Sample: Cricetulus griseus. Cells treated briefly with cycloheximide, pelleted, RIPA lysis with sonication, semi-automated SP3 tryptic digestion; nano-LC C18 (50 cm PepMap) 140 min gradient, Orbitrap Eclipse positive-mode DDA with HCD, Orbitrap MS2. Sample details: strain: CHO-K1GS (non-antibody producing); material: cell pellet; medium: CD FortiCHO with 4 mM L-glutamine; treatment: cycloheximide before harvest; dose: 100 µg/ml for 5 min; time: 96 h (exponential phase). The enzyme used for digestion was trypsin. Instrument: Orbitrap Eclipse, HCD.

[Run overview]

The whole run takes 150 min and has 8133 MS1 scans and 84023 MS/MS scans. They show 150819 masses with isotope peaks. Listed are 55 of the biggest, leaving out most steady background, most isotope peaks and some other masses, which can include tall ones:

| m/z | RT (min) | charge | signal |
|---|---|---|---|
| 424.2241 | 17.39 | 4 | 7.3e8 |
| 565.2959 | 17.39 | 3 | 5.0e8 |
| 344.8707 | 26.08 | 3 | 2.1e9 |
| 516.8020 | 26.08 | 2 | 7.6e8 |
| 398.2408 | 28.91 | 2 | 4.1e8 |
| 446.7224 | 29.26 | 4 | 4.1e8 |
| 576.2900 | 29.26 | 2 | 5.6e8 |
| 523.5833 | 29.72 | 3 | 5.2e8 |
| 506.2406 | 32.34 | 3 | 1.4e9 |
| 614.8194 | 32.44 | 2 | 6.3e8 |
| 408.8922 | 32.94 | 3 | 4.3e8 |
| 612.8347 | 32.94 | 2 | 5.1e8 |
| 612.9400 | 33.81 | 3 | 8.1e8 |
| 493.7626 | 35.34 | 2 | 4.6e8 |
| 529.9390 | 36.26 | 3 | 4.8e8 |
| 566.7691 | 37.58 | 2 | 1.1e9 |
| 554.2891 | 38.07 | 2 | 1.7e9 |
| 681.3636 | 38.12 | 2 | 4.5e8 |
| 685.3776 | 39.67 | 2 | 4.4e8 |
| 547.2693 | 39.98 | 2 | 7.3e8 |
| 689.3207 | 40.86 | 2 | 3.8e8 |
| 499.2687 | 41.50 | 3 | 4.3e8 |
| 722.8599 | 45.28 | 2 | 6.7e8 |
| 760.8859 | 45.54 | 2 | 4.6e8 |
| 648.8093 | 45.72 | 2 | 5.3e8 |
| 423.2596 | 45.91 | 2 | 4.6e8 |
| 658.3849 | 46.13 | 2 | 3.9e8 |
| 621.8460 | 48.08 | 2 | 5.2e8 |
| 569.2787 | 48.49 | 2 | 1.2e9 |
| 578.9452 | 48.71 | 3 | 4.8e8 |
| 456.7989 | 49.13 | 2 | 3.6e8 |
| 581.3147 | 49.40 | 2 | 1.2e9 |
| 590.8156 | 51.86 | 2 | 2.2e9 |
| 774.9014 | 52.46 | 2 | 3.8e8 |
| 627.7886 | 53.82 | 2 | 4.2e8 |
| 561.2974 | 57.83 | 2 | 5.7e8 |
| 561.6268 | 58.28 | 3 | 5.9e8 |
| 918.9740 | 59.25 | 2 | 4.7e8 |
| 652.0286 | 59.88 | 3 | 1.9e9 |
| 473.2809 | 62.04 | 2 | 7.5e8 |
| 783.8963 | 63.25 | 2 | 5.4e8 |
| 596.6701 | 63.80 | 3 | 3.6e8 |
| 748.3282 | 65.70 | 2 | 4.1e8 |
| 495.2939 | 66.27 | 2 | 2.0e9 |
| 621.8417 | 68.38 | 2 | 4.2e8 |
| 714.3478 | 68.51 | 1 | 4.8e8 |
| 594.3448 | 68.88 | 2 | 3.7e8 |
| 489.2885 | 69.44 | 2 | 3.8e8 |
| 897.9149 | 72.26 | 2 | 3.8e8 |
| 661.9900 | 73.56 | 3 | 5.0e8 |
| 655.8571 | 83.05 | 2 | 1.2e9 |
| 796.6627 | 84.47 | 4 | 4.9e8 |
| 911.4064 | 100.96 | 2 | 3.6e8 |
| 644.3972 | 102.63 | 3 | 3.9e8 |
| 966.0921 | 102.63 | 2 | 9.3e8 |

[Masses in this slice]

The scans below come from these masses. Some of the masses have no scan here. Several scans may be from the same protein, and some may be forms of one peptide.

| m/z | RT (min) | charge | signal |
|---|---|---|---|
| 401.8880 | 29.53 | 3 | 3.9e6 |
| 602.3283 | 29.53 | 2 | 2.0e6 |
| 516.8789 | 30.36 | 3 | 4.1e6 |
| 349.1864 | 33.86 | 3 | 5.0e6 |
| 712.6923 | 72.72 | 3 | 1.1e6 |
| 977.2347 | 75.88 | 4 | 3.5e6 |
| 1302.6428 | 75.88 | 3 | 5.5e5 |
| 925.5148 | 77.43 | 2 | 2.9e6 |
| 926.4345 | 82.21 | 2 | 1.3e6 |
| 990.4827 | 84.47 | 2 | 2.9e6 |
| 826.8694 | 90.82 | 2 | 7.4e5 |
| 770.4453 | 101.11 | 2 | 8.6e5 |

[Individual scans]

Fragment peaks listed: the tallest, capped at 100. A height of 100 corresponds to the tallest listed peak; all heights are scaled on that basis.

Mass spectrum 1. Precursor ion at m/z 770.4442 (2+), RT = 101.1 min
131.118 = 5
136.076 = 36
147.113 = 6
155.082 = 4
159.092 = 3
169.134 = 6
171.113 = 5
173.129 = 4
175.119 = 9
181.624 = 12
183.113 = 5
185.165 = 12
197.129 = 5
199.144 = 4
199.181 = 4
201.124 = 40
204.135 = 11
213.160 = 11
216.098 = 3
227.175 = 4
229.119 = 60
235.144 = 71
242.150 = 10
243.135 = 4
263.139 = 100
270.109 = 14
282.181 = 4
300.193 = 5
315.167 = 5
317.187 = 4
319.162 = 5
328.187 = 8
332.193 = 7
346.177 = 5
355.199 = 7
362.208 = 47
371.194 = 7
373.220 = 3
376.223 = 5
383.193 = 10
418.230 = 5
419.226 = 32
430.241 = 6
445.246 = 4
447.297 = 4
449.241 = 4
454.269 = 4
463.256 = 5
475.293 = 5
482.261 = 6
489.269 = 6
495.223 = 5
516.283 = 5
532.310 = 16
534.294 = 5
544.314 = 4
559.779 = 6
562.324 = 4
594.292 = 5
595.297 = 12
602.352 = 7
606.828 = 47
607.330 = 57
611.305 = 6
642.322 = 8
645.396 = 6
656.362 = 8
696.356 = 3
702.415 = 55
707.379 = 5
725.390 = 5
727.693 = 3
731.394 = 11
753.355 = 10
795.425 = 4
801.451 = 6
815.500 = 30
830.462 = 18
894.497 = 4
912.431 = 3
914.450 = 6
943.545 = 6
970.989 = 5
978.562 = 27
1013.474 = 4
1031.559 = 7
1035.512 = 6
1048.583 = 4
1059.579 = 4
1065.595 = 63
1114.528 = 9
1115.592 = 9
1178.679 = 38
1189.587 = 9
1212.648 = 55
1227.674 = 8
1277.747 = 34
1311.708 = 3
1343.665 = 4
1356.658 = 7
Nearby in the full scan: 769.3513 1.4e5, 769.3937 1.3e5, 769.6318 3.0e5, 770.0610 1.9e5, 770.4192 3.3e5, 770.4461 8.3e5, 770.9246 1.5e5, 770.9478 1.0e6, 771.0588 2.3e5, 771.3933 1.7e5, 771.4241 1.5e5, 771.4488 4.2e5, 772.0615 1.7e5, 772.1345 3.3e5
Likeliest peptide: YVVLSYLGLLSQGK (near certain)
Ion assignments: b2 = 263.139, a2 = 235.144, y10 = 1065.595, y7 = 702.415, b3 = 362.208, internal LS = 201.124, y11 = 1178.679, immonium Y = 136.076, y12 = 1277.747, y4 = 419.226, y8 = 815.500, y9 = 978.562, y5 = 532.310, internal VL-CO = 185.165, internal VL = 213.160, y2 = 204.135, y3 = 332.193, y6 = 645.396, y1 = 147.113, internal VLSY = 463.256, b4 = 475.293, internal LS-H2O = 183.113, b6-H2O = 707.379, internal VLS = 300.193, b6 = 725.390, y3-NH3 = 315.167, internal LG = 171.113, internal LS-CO = 173.129, b5-H2O = 544.314, b5 = 562.324, internal VLS-H2O = 282.181, a4 = 447.297, internal VV = 199.144, internal LL-CO = 199.181, internal LL = 227.175, internal SQ = 216.098
Probably mixed in: DIVPGDIVEIAVGDK (2+, m/z 770.42): b2 = 229.119, y3 = 319.162, b3 = 328.187, y4 = 418.230, b5 = 482.261, y5 = 489.269, y6 = 602.352, y7 = 731.394, y8 = 830.462, y9 = 943.545, y11 = 1115.592, y12 = 1212.648

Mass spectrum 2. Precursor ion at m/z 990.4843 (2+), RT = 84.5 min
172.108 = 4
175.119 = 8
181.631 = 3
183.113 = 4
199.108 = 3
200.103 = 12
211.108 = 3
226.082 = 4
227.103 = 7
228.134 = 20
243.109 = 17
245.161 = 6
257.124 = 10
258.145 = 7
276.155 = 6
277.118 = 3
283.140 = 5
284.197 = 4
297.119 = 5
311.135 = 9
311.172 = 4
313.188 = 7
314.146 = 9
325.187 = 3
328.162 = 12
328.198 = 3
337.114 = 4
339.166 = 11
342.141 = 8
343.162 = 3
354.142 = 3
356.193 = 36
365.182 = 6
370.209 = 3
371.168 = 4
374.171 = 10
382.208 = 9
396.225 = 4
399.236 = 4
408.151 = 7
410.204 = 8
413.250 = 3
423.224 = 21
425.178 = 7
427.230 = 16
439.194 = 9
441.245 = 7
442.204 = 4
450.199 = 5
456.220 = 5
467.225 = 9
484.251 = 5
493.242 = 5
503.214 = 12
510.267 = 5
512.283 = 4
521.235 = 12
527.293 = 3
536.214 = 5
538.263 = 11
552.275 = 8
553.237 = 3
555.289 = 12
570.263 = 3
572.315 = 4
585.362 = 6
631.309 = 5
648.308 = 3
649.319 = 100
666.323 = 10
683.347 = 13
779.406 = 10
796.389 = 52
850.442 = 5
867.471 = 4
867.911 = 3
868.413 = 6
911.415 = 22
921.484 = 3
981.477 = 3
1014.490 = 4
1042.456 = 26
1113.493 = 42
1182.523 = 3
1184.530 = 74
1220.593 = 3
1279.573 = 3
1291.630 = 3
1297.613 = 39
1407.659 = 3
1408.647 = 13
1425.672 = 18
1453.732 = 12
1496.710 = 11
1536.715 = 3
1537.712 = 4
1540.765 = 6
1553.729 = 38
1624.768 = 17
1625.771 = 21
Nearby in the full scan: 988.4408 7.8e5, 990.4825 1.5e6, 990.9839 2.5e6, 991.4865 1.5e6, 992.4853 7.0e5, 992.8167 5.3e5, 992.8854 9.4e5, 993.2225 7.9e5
Likeliest peptide: LNQAGAQIAAMDFPEFEK (near certain)
Ion assignments: y5 = 649.319, y10 = 1184.530, y6 = 796.389, y9 = 1113.493, y11 = 1297.613, y14 = 1553.729, b3 = 356.193, y8 = 1042.456, y7 = 911.415, y3 = 423.224, y15 M+1 = 1625.771, b2 = 228.134, y12 = 1425.672, y15 = 1624.768, internal NQ = 243.109, b4 = 427.230, y12-NH3 = 1408.647, b7 = 683.347, internal PEFE = 503.214, internal QA = 200.103, internal QAGA = 328.162, b6 = 555.289, b3-NH3 = 339.166, y13 = 1496.710, b6-NH3 = 538.263, b7-NH3 = 666.323, b8-NH3 = 779.406, internal QAG = 257.124, internal FPE = 374.171, internal NQA = 314.146, b5-NH3 = 467.225, b4-NH3 = 410.204, internal PE = 227.103, y2-H2O = 258.145, internal AQI = 313.188, y2 = 276.155, y16-H2O²⁺ M+1 = 868.413, y5-H2O = 631.309, b9-NH3 = 850.442, b5 = 484.251, internal NQAG = 371.168, internal QA-CO = 172.108, b9 = 867.471, a4 = 399.236, y14-NH3 M+1 = 1537.712, y14-NH3 = 1536.715, internal GAQI = 370.209, y16-H2O²⁺ = 867.911, a3 = 328.198, internal EF = 277.118, y12-H2O = 1407.659, precursor-H2O²⁺ = 981.477, b2-NH3 = 211.108, a6 = 527.293, internal PE-CO = 199.108, b10-NH3 = 921.484

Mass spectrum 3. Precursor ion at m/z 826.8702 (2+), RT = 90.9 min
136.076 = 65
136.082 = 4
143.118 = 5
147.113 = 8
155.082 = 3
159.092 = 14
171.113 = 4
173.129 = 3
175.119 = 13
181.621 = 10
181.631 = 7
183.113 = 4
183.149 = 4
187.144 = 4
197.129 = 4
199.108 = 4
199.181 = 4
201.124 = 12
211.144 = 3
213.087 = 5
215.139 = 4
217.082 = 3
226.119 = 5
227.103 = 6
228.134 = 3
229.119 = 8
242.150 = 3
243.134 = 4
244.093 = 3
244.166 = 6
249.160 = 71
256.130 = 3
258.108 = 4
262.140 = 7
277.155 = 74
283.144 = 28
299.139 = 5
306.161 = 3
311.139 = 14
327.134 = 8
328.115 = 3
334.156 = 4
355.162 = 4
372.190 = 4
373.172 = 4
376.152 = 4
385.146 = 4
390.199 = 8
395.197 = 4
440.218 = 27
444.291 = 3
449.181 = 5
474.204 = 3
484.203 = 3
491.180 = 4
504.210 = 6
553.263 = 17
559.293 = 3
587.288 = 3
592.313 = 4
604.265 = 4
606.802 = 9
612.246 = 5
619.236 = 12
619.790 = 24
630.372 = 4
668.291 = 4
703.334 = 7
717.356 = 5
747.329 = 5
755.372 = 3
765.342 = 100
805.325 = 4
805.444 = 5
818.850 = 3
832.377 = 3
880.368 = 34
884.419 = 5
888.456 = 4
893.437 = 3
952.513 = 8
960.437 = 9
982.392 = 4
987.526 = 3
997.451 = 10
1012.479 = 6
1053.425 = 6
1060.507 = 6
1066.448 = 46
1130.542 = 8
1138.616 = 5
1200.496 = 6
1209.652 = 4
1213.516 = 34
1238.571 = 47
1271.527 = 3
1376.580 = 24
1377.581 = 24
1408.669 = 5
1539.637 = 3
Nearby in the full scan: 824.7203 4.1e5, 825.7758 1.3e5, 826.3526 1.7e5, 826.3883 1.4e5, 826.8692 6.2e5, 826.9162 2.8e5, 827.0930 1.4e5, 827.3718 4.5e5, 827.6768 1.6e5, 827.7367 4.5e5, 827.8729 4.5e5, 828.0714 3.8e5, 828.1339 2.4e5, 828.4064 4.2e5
Likeliest peptide: LYYFWDPDYQDK (near certain)
Ion assignments: y6 = 765.342, b2 = 277.155, a2 = 249.160, immonium Y = 136.076, y8 = 1066.448, y7 = 880.368, y9 = 1213.516, internal YF-CO = 283.144, b3 = 440.218, y10 M+1 = 1377.581, y10 = 1376.580, y4 = 553.263, internal YF = 311.139, immonium W = 159.092, internal PDYQD = 619.236, y1 = 147.113, y3 = 390.199, internal YY = 327.134, y2 = 262.140, internal PDYQ = 504.210, internal YY-CO = 299.139, y6-H2O = 747.329, internal YFWD = 612.246, internal FWD = 449.181, internal DP = 213.087, y5 = 668.291, y3-NH3 = 373.172, y3-H2O = 372.190, internal FW = 334.156, internal DPDY = 491.180, internal PDY = 376.152, b4 = 587.288, a4 = 559.293, internal QD = 244.093, y11 = 1539.637, internal DPD = 328.115, internal FW-CO = 306.161, internal YYF = 474.204

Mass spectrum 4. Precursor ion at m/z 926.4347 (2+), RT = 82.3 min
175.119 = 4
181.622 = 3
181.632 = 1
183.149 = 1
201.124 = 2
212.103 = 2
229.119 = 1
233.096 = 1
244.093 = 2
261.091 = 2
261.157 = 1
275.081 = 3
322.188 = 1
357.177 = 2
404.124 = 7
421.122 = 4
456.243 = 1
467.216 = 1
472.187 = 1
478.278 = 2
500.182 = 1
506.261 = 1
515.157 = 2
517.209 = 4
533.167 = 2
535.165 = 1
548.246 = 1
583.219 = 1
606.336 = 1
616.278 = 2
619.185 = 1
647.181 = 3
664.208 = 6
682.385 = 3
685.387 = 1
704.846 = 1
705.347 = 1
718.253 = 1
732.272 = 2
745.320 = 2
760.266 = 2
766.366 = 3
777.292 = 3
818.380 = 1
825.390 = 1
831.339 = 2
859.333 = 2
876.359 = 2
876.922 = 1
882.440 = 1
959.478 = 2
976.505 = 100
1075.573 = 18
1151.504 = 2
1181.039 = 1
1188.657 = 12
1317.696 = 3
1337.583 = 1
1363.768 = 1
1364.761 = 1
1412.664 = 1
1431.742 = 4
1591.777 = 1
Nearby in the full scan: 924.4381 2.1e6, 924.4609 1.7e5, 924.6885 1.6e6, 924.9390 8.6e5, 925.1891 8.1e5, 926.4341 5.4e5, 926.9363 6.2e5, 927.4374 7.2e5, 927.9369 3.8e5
Likeliest peptide: MEC[Carbamidomethyl]NELVPLC[Carbamidomethyl]QGVFR (near certain)
Ion assignments: y8 = 976.505, y9 = 1075.573, y10 = 1188.657, internal EC[Carbamidomethyl]N = 404.124, b5 = 664.208, y1 = 175.119, b3 = 421.122, internal C[Carbamidomethyl]NEL = 517.209, y12 = 1431.742, b6 = 777.292, b5-NH3 = 647.181, internal C[Carbamidomethyl]N = 275.081, y11 = 1317.696, y6 = 766.366, b7 = 876.359, internal NEL = 357.177, b7-NH3 = 859.333, b6-NH3 = 760.266, b2 = 261.091, internal NE = 244.093, y8-NH3 = 959.478, y4 = 478.278, internal EC[Carbamidomethyl]NE = 533.167, b4 = 535.165, y5 = 606.336, y2 = 322.188, y13 = 1591.777, internal NELV = 456.243, a2 = 233.096

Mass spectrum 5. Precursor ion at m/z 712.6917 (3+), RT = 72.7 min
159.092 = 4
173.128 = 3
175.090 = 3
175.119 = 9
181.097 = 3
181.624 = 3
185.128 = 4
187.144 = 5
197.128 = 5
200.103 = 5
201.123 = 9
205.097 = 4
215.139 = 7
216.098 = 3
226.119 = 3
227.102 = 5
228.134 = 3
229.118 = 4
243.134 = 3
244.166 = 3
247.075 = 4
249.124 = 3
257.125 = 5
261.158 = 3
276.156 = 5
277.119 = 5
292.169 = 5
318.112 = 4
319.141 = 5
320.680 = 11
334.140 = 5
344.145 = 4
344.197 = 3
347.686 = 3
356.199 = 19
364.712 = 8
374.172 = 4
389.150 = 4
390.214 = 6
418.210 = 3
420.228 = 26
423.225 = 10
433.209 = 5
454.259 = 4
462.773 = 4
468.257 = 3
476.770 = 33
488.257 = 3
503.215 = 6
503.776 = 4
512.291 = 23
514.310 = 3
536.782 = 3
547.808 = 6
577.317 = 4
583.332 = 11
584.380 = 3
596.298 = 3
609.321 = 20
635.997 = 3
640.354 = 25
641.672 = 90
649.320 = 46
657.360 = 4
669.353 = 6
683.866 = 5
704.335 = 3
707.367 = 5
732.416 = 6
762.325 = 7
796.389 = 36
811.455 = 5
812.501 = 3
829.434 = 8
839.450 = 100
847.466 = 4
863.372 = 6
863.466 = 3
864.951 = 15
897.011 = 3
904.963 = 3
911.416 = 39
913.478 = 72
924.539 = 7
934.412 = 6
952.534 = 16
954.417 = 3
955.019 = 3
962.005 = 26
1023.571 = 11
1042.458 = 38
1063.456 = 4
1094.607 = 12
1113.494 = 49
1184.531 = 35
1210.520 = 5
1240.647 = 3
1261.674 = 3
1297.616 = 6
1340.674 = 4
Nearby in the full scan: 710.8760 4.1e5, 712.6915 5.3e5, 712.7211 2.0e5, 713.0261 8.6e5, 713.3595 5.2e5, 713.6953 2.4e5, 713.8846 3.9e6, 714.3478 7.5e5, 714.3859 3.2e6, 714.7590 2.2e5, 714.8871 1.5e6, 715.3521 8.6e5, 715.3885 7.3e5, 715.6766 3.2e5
Relative to scan 2, this peptide measures about 156.10 Da heavier. The peaks in common include that scan's y3, y5, y6, y7, y8, y9, y10 and y11. Shifted by that mass: that scan's b3 to 512.291 (b4 here), b4 to 583.332 (b5 here), b5 to 640.354 (b6 here), b7 to 839.450 (b8 here), b9 to 1023.571 (b10 here).
Likeliest peptide: RLNQAGAQIAAMDFPEFEK (near certain)
Ion assignments: b8 = 839.450, y9 = 1113.494, y5 = 649.320, y7 = 911.416, y8 = 1042.458, y6 = 796.389, y10 = 1184.531, b9²⁺ = 476.770, b8²⁺ = 420.228, b6 = 640.354, b4 = 512.291, b7²⁺ = 356.199, b9 = 952.534, b11 = 1094.607, b6²⁺ = 320.680, b5 = 583.332, b10 = 1023.571, y3 = 423.225, a9 = 924.539, y11 = 1297.616, b11²⁺ = 547.808, internal PEFE = 503.215, internal PE = 227.102, internal QAG = 257.125, internal QA = 200.103, internal EF = 277.119, b5²⁺ = 292.169, y2 = 276.156, a8 = 811.455, b13 = 1340.674, internal MD = 247.075, b10-NH3²⁺ = 503.776, internal FPE = 374.172, internal IA = 185.128, internal AMD = 318.112, internal AAMD = 389.150, internal EF-CO = 249.124, y12-H2O²⁺ = 704.335, b9-NH3²⁺ = 468.257, b7-NH3²⁺ = 347.686, internal LN = 228.134

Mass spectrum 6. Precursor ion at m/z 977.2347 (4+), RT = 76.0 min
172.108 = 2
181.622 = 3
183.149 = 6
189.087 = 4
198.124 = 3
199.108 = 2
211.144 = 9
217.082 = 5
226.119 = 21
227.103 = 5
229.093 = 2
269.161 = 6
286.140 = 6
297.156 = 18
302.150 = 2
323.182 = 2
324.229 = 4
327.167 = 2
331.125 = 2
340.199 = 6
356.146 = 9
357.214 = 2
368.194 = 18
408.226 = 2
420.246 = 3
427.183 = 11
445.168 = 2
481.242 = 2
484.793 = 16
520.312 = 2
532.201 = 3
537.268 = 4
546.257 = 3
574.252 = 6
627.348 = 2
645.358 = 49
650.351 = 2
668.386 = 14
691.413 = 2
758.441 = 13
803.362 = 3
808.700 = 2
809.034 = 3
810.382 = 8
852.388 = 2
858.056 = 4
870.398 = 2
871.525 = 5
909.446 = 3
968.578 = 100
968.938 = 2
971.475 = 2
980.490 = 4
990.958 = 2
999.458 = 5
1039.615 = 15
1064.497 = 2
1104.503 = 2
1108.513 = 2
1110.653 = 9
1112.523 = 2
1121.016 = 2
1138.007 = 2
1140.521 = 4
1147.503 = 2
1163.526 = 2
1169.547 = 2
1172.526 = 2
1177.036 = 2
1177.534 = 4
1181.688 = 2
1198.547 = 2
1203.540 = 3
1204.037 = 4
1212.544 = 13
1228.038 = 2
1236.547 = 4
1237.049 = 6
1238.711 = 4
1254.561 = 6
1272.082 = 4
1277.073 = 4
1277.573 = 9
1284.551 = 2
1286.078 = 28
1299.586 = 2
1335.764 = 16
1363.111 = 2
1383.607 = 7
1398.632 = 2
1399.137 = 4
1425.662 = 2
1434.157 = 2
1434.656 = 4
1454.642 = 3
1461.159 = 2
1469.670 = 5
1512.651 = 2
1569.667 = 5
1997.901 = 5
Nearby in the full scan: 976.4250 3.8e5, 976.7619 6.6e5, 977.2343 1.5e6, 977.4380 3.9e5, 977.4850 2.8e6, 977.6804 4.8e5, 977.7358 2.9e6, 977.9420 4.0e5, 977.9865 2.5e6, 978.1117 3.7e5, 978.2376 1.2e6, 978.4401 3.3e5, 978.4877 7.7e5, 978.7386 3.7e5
Likeliest peptide: SENNSSNSDIVHVEKEEVPEEAFPGAAAPLLPQTTAK (near certain)
Ion assignments: y9 = 968.578, y6 = 645.358, b23²⁺ = 1286.078, internal PQ = 226.119, internal PGAA = 297.156, internal PGAAA = 368.194, y9²⁺ = 484.793, y14 = 1335.764, y10 = 1039.615, y14²⁺ = 668.386, b22²⁺ = 1212.544, y7 = 758.441, internal PEEA = 427.183, b23-NH3²⁺ = 1277.573, y11 = 1110.653, internal PEE = 356.146, internal PL = 211.144, b13 = 1383.607, internal PEEAF = 574.252, internal PL-CO = 183.149, b2 = 217.082, b18²⁺ = 999.458, y8 = 871.525, internal PE = 227.103, b18 = 1997.901, b28²⁺ = 1469.670, b26²⁺ M+1 = 1399.137, b27²⁺ M+1 = 1434.656, internal PLL = 324.229, b22-NH3²⁺ = 1204.037, y13 = 1238.711, a2 = 189.087, b21²⁺ M+1 = 1177.534, b23-H2O²⁺ = 1277.073, b22³⁺ M+1 = 809.034, b5 = 532.201, internal PQ-CO = 198.124, y4 = 420.246, b22-H2O²⁺ = 1203.540, b14 = 1512.651, y10²⁺ = 520.312, b27²⁺ = 1434.157, internal FPG = 302.150, b22³⁺ = 808.700, b3 = 331.125, y6²⁺ = 323.182, b21²⁺ = 1177.036, b25²⁺ = 1363.111, b28-NH3²⁺ = 1461.159, internal NN = 229.093, internal PQT = 327.167, internal PE-CO = 199.108, b4 = 445.168, b12 = 1284.551, y12 = 1181.688, y6-H2O = 627.348, b26²⁺ = 1398.632, internal VEK = 357.214

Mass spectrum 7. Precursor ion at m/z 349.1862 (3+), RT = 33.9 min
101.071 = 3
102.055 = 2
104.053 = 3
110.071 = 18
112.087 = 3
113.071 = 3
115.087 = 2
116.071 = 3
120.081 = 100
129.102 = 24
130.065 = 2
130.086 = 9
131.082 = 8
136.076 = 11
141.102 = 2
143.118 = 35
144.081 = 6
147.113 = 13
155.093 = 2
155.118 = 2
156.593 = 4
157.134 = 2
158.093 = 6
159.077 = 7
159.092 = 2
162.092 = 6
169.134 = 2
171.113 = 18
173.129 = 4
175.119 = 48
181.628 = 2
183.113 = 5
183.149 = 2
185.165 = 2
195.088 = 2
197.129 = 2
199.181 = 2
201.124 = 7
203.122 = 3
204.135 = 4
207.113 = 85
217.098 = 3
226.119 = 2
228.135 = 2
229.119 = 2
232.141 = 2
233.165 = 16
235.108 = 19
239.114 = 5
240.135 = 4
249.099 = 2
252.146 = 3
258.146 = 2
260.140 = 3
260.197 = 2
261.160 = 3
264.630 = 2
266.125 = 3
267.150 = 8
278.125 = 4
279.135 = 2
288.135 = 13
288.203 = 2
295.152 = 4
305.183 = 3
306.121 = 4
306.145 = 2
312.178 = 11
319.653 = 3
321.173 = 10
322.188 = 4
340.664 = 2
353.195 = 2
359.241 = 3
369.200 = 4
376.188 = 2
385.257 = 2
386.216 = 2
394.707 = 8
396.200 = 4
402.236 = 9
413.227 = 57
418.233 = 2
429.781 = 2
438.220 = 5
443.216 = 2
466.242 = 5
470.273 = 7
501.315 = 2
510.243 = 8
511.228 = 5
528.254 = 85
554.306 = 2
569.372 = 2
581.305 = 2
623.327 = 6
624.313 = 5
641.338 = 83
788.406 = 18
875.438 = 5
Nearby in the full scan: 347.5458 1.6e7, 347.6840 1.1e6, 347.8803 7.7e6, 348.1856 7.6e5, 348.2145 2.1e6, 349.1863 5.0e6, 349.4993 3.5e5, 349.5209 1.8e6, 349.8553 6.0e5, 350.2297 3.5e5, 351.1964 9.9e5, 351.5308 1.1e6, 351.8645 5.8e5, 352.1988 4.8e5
Likeliest peptide: VASFLDTHR (near certain)
Ion assignments: immonium F = 120.081, internal SF-CO = 207.113, y4 = 528.254, y5 = 641.338, y3 = 413.227, y1 = 175.119, a2 = 143.118, internal SF = 235.108, y6 = 788.406, immonium H = 110.071, b2 = 171.113, internal FL-CO = 233.165, internal ASF-H2O = 288.135, y2 = 312.178, y5²⁺ = 321.173, internal AS-CO = 131.082, y4-H2O = 510.243, y6²⁺ = 394.707, internal LD-CO = 201.124, internal AS = 159.077, y1-NH3 = 158.093, y5-H2O = 623.327, y5-NH3 = 624.313, y4-NH3 = 511.228, y7 = 875.438, internal TH = 239.114, y7²⁺ = 438.220, y2²⁺ = 156.593, y2-NH3 = 295.152, y3-NH3 = 396.200, b3-H2O = 240.135, internal FL = 261.160, immonium R-NH3 = 112.087, internal SF-H2O = 217.098, internal LD = 229.119, b3 = 258.146, internal ASF = 306.145, y4²⁺ = 264.630, internal FLD = 376.188

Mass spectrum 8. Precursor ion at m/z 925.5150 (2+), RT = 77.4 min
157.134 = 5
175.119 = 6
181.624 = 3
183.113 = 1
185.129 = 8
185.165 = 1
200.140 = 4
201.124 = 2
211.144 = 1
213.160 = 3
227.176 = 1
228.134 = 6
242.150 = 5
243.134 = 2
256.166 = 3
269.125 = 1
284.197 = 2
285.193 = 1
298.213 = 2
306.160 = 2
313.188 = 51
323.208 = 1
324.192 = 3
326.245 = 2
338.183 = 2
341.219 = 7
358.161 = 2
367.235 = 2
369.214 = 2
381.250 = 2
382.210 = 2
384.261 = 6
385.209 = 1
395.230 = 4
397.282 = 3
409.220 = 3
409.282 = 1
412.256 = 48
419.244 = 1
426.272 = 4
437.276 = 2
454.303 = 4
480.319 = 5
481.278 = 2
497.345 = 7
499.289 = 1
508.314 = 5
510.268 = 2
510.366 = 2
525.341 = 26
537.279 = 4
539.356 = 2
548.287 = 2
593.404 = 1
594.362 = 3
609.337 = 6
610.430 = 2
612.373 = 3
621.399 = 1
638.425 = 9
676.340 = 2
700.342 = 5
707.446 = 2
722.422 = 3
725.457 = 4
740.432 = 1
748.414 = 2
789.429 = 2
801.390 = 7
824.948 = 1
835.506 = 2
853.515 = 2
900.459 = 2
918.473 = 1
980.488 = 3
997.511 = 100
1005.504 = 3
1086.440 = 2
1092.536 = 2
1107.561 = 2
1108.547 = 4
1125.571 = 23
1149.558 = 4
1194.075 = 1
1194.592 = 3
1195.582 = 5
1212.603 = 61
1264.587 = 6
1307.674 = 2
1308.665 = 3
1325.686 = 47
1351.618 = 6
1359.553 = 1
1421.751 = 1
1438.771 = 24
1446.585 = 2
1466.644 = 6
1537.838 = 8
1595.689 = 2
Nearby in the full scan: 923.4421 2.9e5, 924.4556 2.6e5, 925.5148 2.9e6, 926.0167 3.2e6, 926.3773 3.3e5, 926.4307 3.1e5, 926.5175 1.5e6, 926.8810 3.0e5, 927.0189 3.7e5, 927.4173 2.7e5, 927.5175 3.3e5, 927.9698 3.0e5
Likeliest peptide: ALQVILSQPVTYQAYR (near certain)
Ion assignments: y8 = 997.511, y10 = 1212.603, b3 = 313.188, b4 = 412.256, y11 = 1325.686, b5 = 525.341, y12 = 1438.771, y9 = 1125.571, b6 = 638.425, y13 = 1537.838, b2 = 185.129, y6 = 801.390, internal LQV = 341.219, a5 = 497.345, y1 = 175.119, a4 = 384.261, internal QV = 228.134, y5 = 700.342, a2 = 157.134, b5-NH3 = 508.314, internal LQ = 242.150, y10-NH3 = 1195.582, b7 = 725.457, b4-NH3 = 395.230, y4 = 537.279, internal QV-CO = 200.140, y9-NH3 = 1108.547, internal LQVI = 454.303, y3 = 409.220, y11-NH3 = 1308.665, y10-H2O = 1194.592, internal VI = 213.160, y8-NH3 = 980.488, y7 = 900.459, y2 = 338.183, b7-H2O = 707.446, y11-H2O = 1307.674, internal VIL = 326.245, b8 = 853.515, b8-H2O = 835.506, y9-H2O = 1107.561, a6 = 610.430, internal LS = 201.124, internal VI-CO = 185.165, y12-NH3 = 1421.751, internal LS-H2O = 183.113, internal IL = 227.176, a3 = 285.193, b6-NH3 = 621.399

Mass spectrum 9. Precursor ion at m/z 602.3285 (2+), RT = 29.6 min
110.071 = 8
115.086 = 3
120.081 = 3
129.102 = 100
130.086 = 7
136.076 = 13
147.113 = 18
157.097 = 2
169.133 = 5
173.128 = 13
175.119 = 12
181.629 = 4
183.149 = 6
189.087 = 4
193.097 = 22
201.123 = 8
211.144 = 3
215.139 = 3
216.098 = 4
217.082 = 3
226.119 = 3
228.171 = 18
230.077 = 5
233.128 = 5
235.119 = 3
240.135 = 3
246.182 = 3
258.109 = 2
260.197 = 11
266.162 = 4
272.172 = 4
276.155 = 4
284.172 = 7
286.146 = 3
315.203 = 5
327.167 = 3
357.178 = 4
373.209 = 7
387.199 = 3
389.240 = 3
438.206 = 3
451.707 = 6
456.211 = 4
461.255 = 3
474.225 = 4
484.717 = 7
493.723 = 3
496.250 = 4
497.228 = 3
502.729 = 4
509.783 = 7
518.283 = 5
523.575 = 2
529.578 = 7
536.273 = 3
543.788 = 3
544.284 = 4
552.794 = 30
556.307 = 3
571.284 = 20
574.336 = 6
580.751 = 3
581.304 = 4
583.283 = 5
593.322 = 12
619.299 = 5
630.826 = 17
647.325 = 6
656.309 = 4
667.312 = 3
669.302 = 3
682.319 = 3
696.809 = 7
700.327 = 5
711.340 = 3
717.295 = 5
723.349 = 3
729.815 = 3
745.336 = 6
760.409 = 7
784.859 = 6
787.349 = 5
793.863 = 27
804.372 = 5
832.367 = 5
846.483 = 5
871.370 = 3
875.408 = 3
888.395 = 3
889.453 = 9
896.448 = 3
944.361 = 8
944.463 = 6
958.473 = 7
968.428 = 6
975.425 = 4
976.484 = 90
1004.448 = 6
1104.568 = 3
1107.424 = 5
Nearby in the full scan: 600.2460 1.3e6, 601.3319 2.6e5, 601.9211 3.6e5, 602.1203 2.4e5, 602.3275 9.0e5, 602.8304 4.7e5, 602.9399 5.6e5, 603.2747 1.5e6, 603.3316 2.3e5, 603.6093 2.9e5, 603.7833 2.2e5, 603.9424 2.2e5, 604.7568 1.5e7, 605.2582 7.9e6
Likeliest peptide: VKSEIEEELK (near certain)
Ion assignments: y1-H2O = 129.102, y8 = 976.484, y9²⁺ = 552.794, b2 = 228.171, y1 = 147.113, precursor-H2O²⁺ = 593.322, y2 = 260.197, y7 = 889.453, y1-NH3 = 130.086, y8-H2O = 958.473, y6 = 760.409, y5 = 647.325, b8 = 944.463, b3 = 315.203, y4 = 518.283, y9-NH3²⁺ = 544.284, b2-NH3 = 211.144, y3 = 389.240, y9-H2O²⁺ = 543.788

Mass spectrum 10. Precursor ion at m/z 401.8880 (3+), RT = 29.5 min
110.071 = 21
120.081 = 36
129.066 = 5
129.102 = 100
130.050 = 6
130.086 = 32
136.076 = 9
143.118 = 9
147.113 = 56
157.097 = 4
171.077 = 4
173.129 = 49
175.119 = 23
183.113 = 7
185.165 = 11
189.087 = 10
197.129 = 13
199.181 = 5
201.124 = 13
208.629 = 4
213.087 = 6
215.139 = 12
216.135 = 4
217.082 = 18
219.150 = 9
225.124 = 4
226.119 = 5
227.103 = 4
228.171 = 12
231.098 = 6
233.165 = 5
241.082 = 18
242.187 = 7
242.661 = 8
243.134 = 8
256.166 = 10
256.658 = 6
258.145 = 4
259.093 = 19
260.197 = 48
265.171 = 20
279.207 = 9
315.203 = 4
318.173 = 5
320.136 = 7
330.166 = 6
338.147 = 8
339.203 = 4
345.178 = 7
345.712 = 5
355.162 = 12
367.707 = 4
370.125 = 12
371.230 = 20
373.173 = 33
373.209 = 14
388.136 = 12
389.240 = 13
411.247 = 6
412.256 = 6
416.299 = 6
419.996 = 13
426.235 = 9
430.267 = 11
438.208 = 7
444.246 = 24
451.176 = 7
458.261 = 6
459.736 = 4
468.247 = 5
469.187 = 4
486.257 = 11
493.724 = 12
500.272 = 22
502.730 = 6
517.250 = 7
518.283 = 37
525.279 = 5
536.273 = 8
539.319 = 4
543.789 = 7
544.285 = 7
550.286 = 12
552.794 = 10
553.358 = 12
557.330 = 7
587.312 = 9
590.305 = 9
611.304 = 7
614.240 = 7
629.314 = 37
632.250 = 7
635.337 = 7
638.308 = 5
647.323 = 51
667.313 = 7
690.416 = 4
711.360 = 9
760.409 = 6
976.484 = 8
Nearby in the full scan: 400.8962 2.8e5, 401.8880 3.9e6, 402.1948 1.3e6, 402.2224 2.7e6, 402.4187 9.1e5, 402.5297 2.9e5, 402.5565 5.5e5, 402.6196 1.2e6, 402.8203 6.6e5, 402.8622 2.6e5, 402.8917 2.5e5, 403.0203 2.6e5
The same neutral mass as scan 9, in a different charge state and at about the same time. Shared peaks include scan 9's y1, y2, y3, y4, y5, y6, y8 and y9²⁺.
Likeliest peptide: VKSEIEEELK (near certain)
Ion assignments: y1-H2O = 129.102, y1 = 147.113, y5 = 647.323, y2 = 260.197, y4 = 518.283, y5-H2O = 629.314, y1-NH3 = 130.086, b4 = 444.246, y4-H2O = 500.272, y3-H2O = 371.230, y3 = 389.240, internal EEE = 388.136, internal EEE-H2O = 370.125, b2 = 228.171, y9²⁺ = 552.794, b4-H2O = 426.235, y8 = 976.484, b5 = 557.330, y9-NH3²⁺ = 544.285, internal KSE = 345.178, y2-H2O = 242.187, y9-H2O²⁺ = 543.789, internal SEI = 330.166, y6 = 760.409, internal KSEI = 458.261, b3 = 315.203, b5-H2O = 539.319

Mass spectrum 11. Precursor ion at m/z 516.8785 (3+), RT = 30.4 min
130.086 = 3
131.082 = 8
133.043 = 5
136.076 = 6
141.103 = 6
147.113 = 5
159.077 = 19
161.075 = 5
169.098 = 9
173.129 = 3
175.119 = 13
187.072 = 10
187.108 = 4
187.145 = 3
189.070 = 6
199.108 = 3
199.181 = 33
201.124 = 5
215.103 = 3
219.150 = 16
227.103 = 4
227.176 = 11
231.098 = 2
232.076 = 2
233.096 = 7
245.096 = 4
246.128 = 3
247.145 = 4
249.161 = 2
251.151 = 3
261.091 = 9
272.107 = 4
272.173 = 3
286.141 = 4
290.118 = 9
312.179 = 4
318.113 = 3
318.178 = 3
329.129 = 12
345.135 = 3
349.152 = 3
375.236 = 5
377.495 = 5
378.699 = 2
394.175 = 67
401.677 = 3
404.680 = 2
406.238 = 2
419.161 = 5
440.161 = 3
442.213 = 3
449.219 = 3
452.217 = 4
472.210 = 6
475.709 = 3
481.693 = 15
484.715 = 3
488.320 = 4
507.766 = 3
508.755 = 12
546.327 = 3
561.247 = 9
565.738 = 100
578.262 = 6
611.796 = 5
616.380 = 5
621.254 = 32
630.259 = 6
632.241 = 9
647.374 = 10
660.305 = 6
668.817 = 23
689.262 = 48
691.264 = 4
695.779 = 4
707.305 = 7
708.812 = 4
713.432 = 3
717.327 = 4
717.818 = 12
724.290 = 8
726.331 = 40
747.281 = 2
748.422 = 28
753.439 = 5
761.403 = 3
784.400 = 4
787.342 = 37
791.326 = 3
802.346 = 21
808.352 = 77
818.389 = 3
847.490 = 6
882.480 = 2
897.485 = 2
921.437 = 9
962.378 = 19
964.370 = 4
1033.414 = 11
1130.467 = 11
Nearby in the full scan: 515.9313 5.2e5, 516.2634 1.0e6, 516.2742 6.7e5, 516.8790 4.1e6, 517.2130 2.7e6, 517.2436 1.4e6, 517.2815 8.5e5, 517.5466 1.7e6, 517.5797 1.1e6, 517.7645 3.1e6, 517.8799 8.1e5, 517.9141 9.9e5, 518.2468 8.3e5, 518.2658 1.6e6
Likeliest peptide: TGMEPAC[Carbamidomethyl]LGC[Carbamidomethyl]C[Carbamidomethyl]HR (near certain)
Ion assignments: y9²⁺ = 565.738, y5 = 689.262, y10-H2O²⁺ = 621.254, y6 = 802.346, y7 = 962.378, b2 = 159.077, y7²⁺ = 481.693, y1 = 175.119, internal PAC[Carbamidomethyl] = 329.129, y9 = 1130.467, y8 = 1033.414, b3 = 290.118, y4 = 632.241, a2 = 131.082, y12²⁺ = 724.290, y3 = 472.210, y10²⁺ = 630.259, b4 = 419.161, immonium C(cam) = 133.043, y2 = 312.179, y11²⁺ = 695.779, b3-H2O = 272.107, y6²⁺ = 401.677, internal PAC[Carbamidomethyl]L = 442.213, y5²⁺ = 345.135, internal GME = 318.113, b7 = 747.281
Probably mixed in: IITEEMNGK (2+, m/z 517.76): y1 = 147.113, b2 = 227.176, y3 = 318.178, y4 = 449.219, y5 = 578.262, y6 = 707.305, y7 = 808.352, y8 = 921.437

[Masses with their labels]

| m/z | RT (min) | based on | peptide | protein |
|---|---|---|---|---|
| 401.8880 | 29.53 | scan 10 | VKSEIEEELK | Bcl2l13 |
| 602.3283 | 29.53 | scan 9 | VKSEIEEELK | Bcl2l13 |
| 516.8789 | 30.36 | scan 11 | TGMEPAC[Carbamidomethyl]LGC[Carbamidomethyl]C[Carbamidomethyl]HR | Apobec3b |
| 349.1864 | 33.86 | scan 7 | VASFLDTHR | Apobec3b |
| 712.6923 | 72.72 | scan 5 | RLNQAGAQIAAMDFPEFEK | Apobec3b |
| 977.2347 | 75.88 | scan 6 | SENNSSNSDIVHVEKEEVPEEAFPGAAAPLLPQTTAK | Bcl2l13 |
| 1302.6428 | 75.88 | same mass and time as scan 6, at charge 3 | SENNSSNSDIVHVEKEEVPEEAFPGAAAPLLPQTTAK | Bcl2l13 |
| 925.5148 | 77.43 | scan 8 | ALQVILSQPVTYQAYR | Bcl2l13 |
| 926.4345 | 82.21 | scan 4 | MEC[Carbamidomethyl]NELVPLC[Carbamidomethyl]QGVFR | Apobec3b |
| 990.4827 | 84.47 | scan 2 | LNQAGAQIAAMDFPEFEK | Apobec3b |
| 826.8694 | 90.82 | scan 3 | LYYFWDPDYQDK | Apobec3b |
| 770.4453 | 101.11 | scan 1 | YVVLSYLGLLSQGK | Bcl2l13 |

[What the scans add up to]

- Scans 1, 6, 8, 9 and 10: 4 peptides of Bcl-2-like protein 13 (Bcl2l13, G3HQ88). These scans cover residues 17-30, 56-65, 119-134 and 295-331 of its 433 residues.
- Scans 2, 3, 4, 5, 7 and 11: 6 peptides of single-stranded DNA cytosine deaminase (Apobec3b, G3I2J2). These scans cover residues 10-22, 65-79, 127-135, 146-157 and 160-178 of its 413 residues.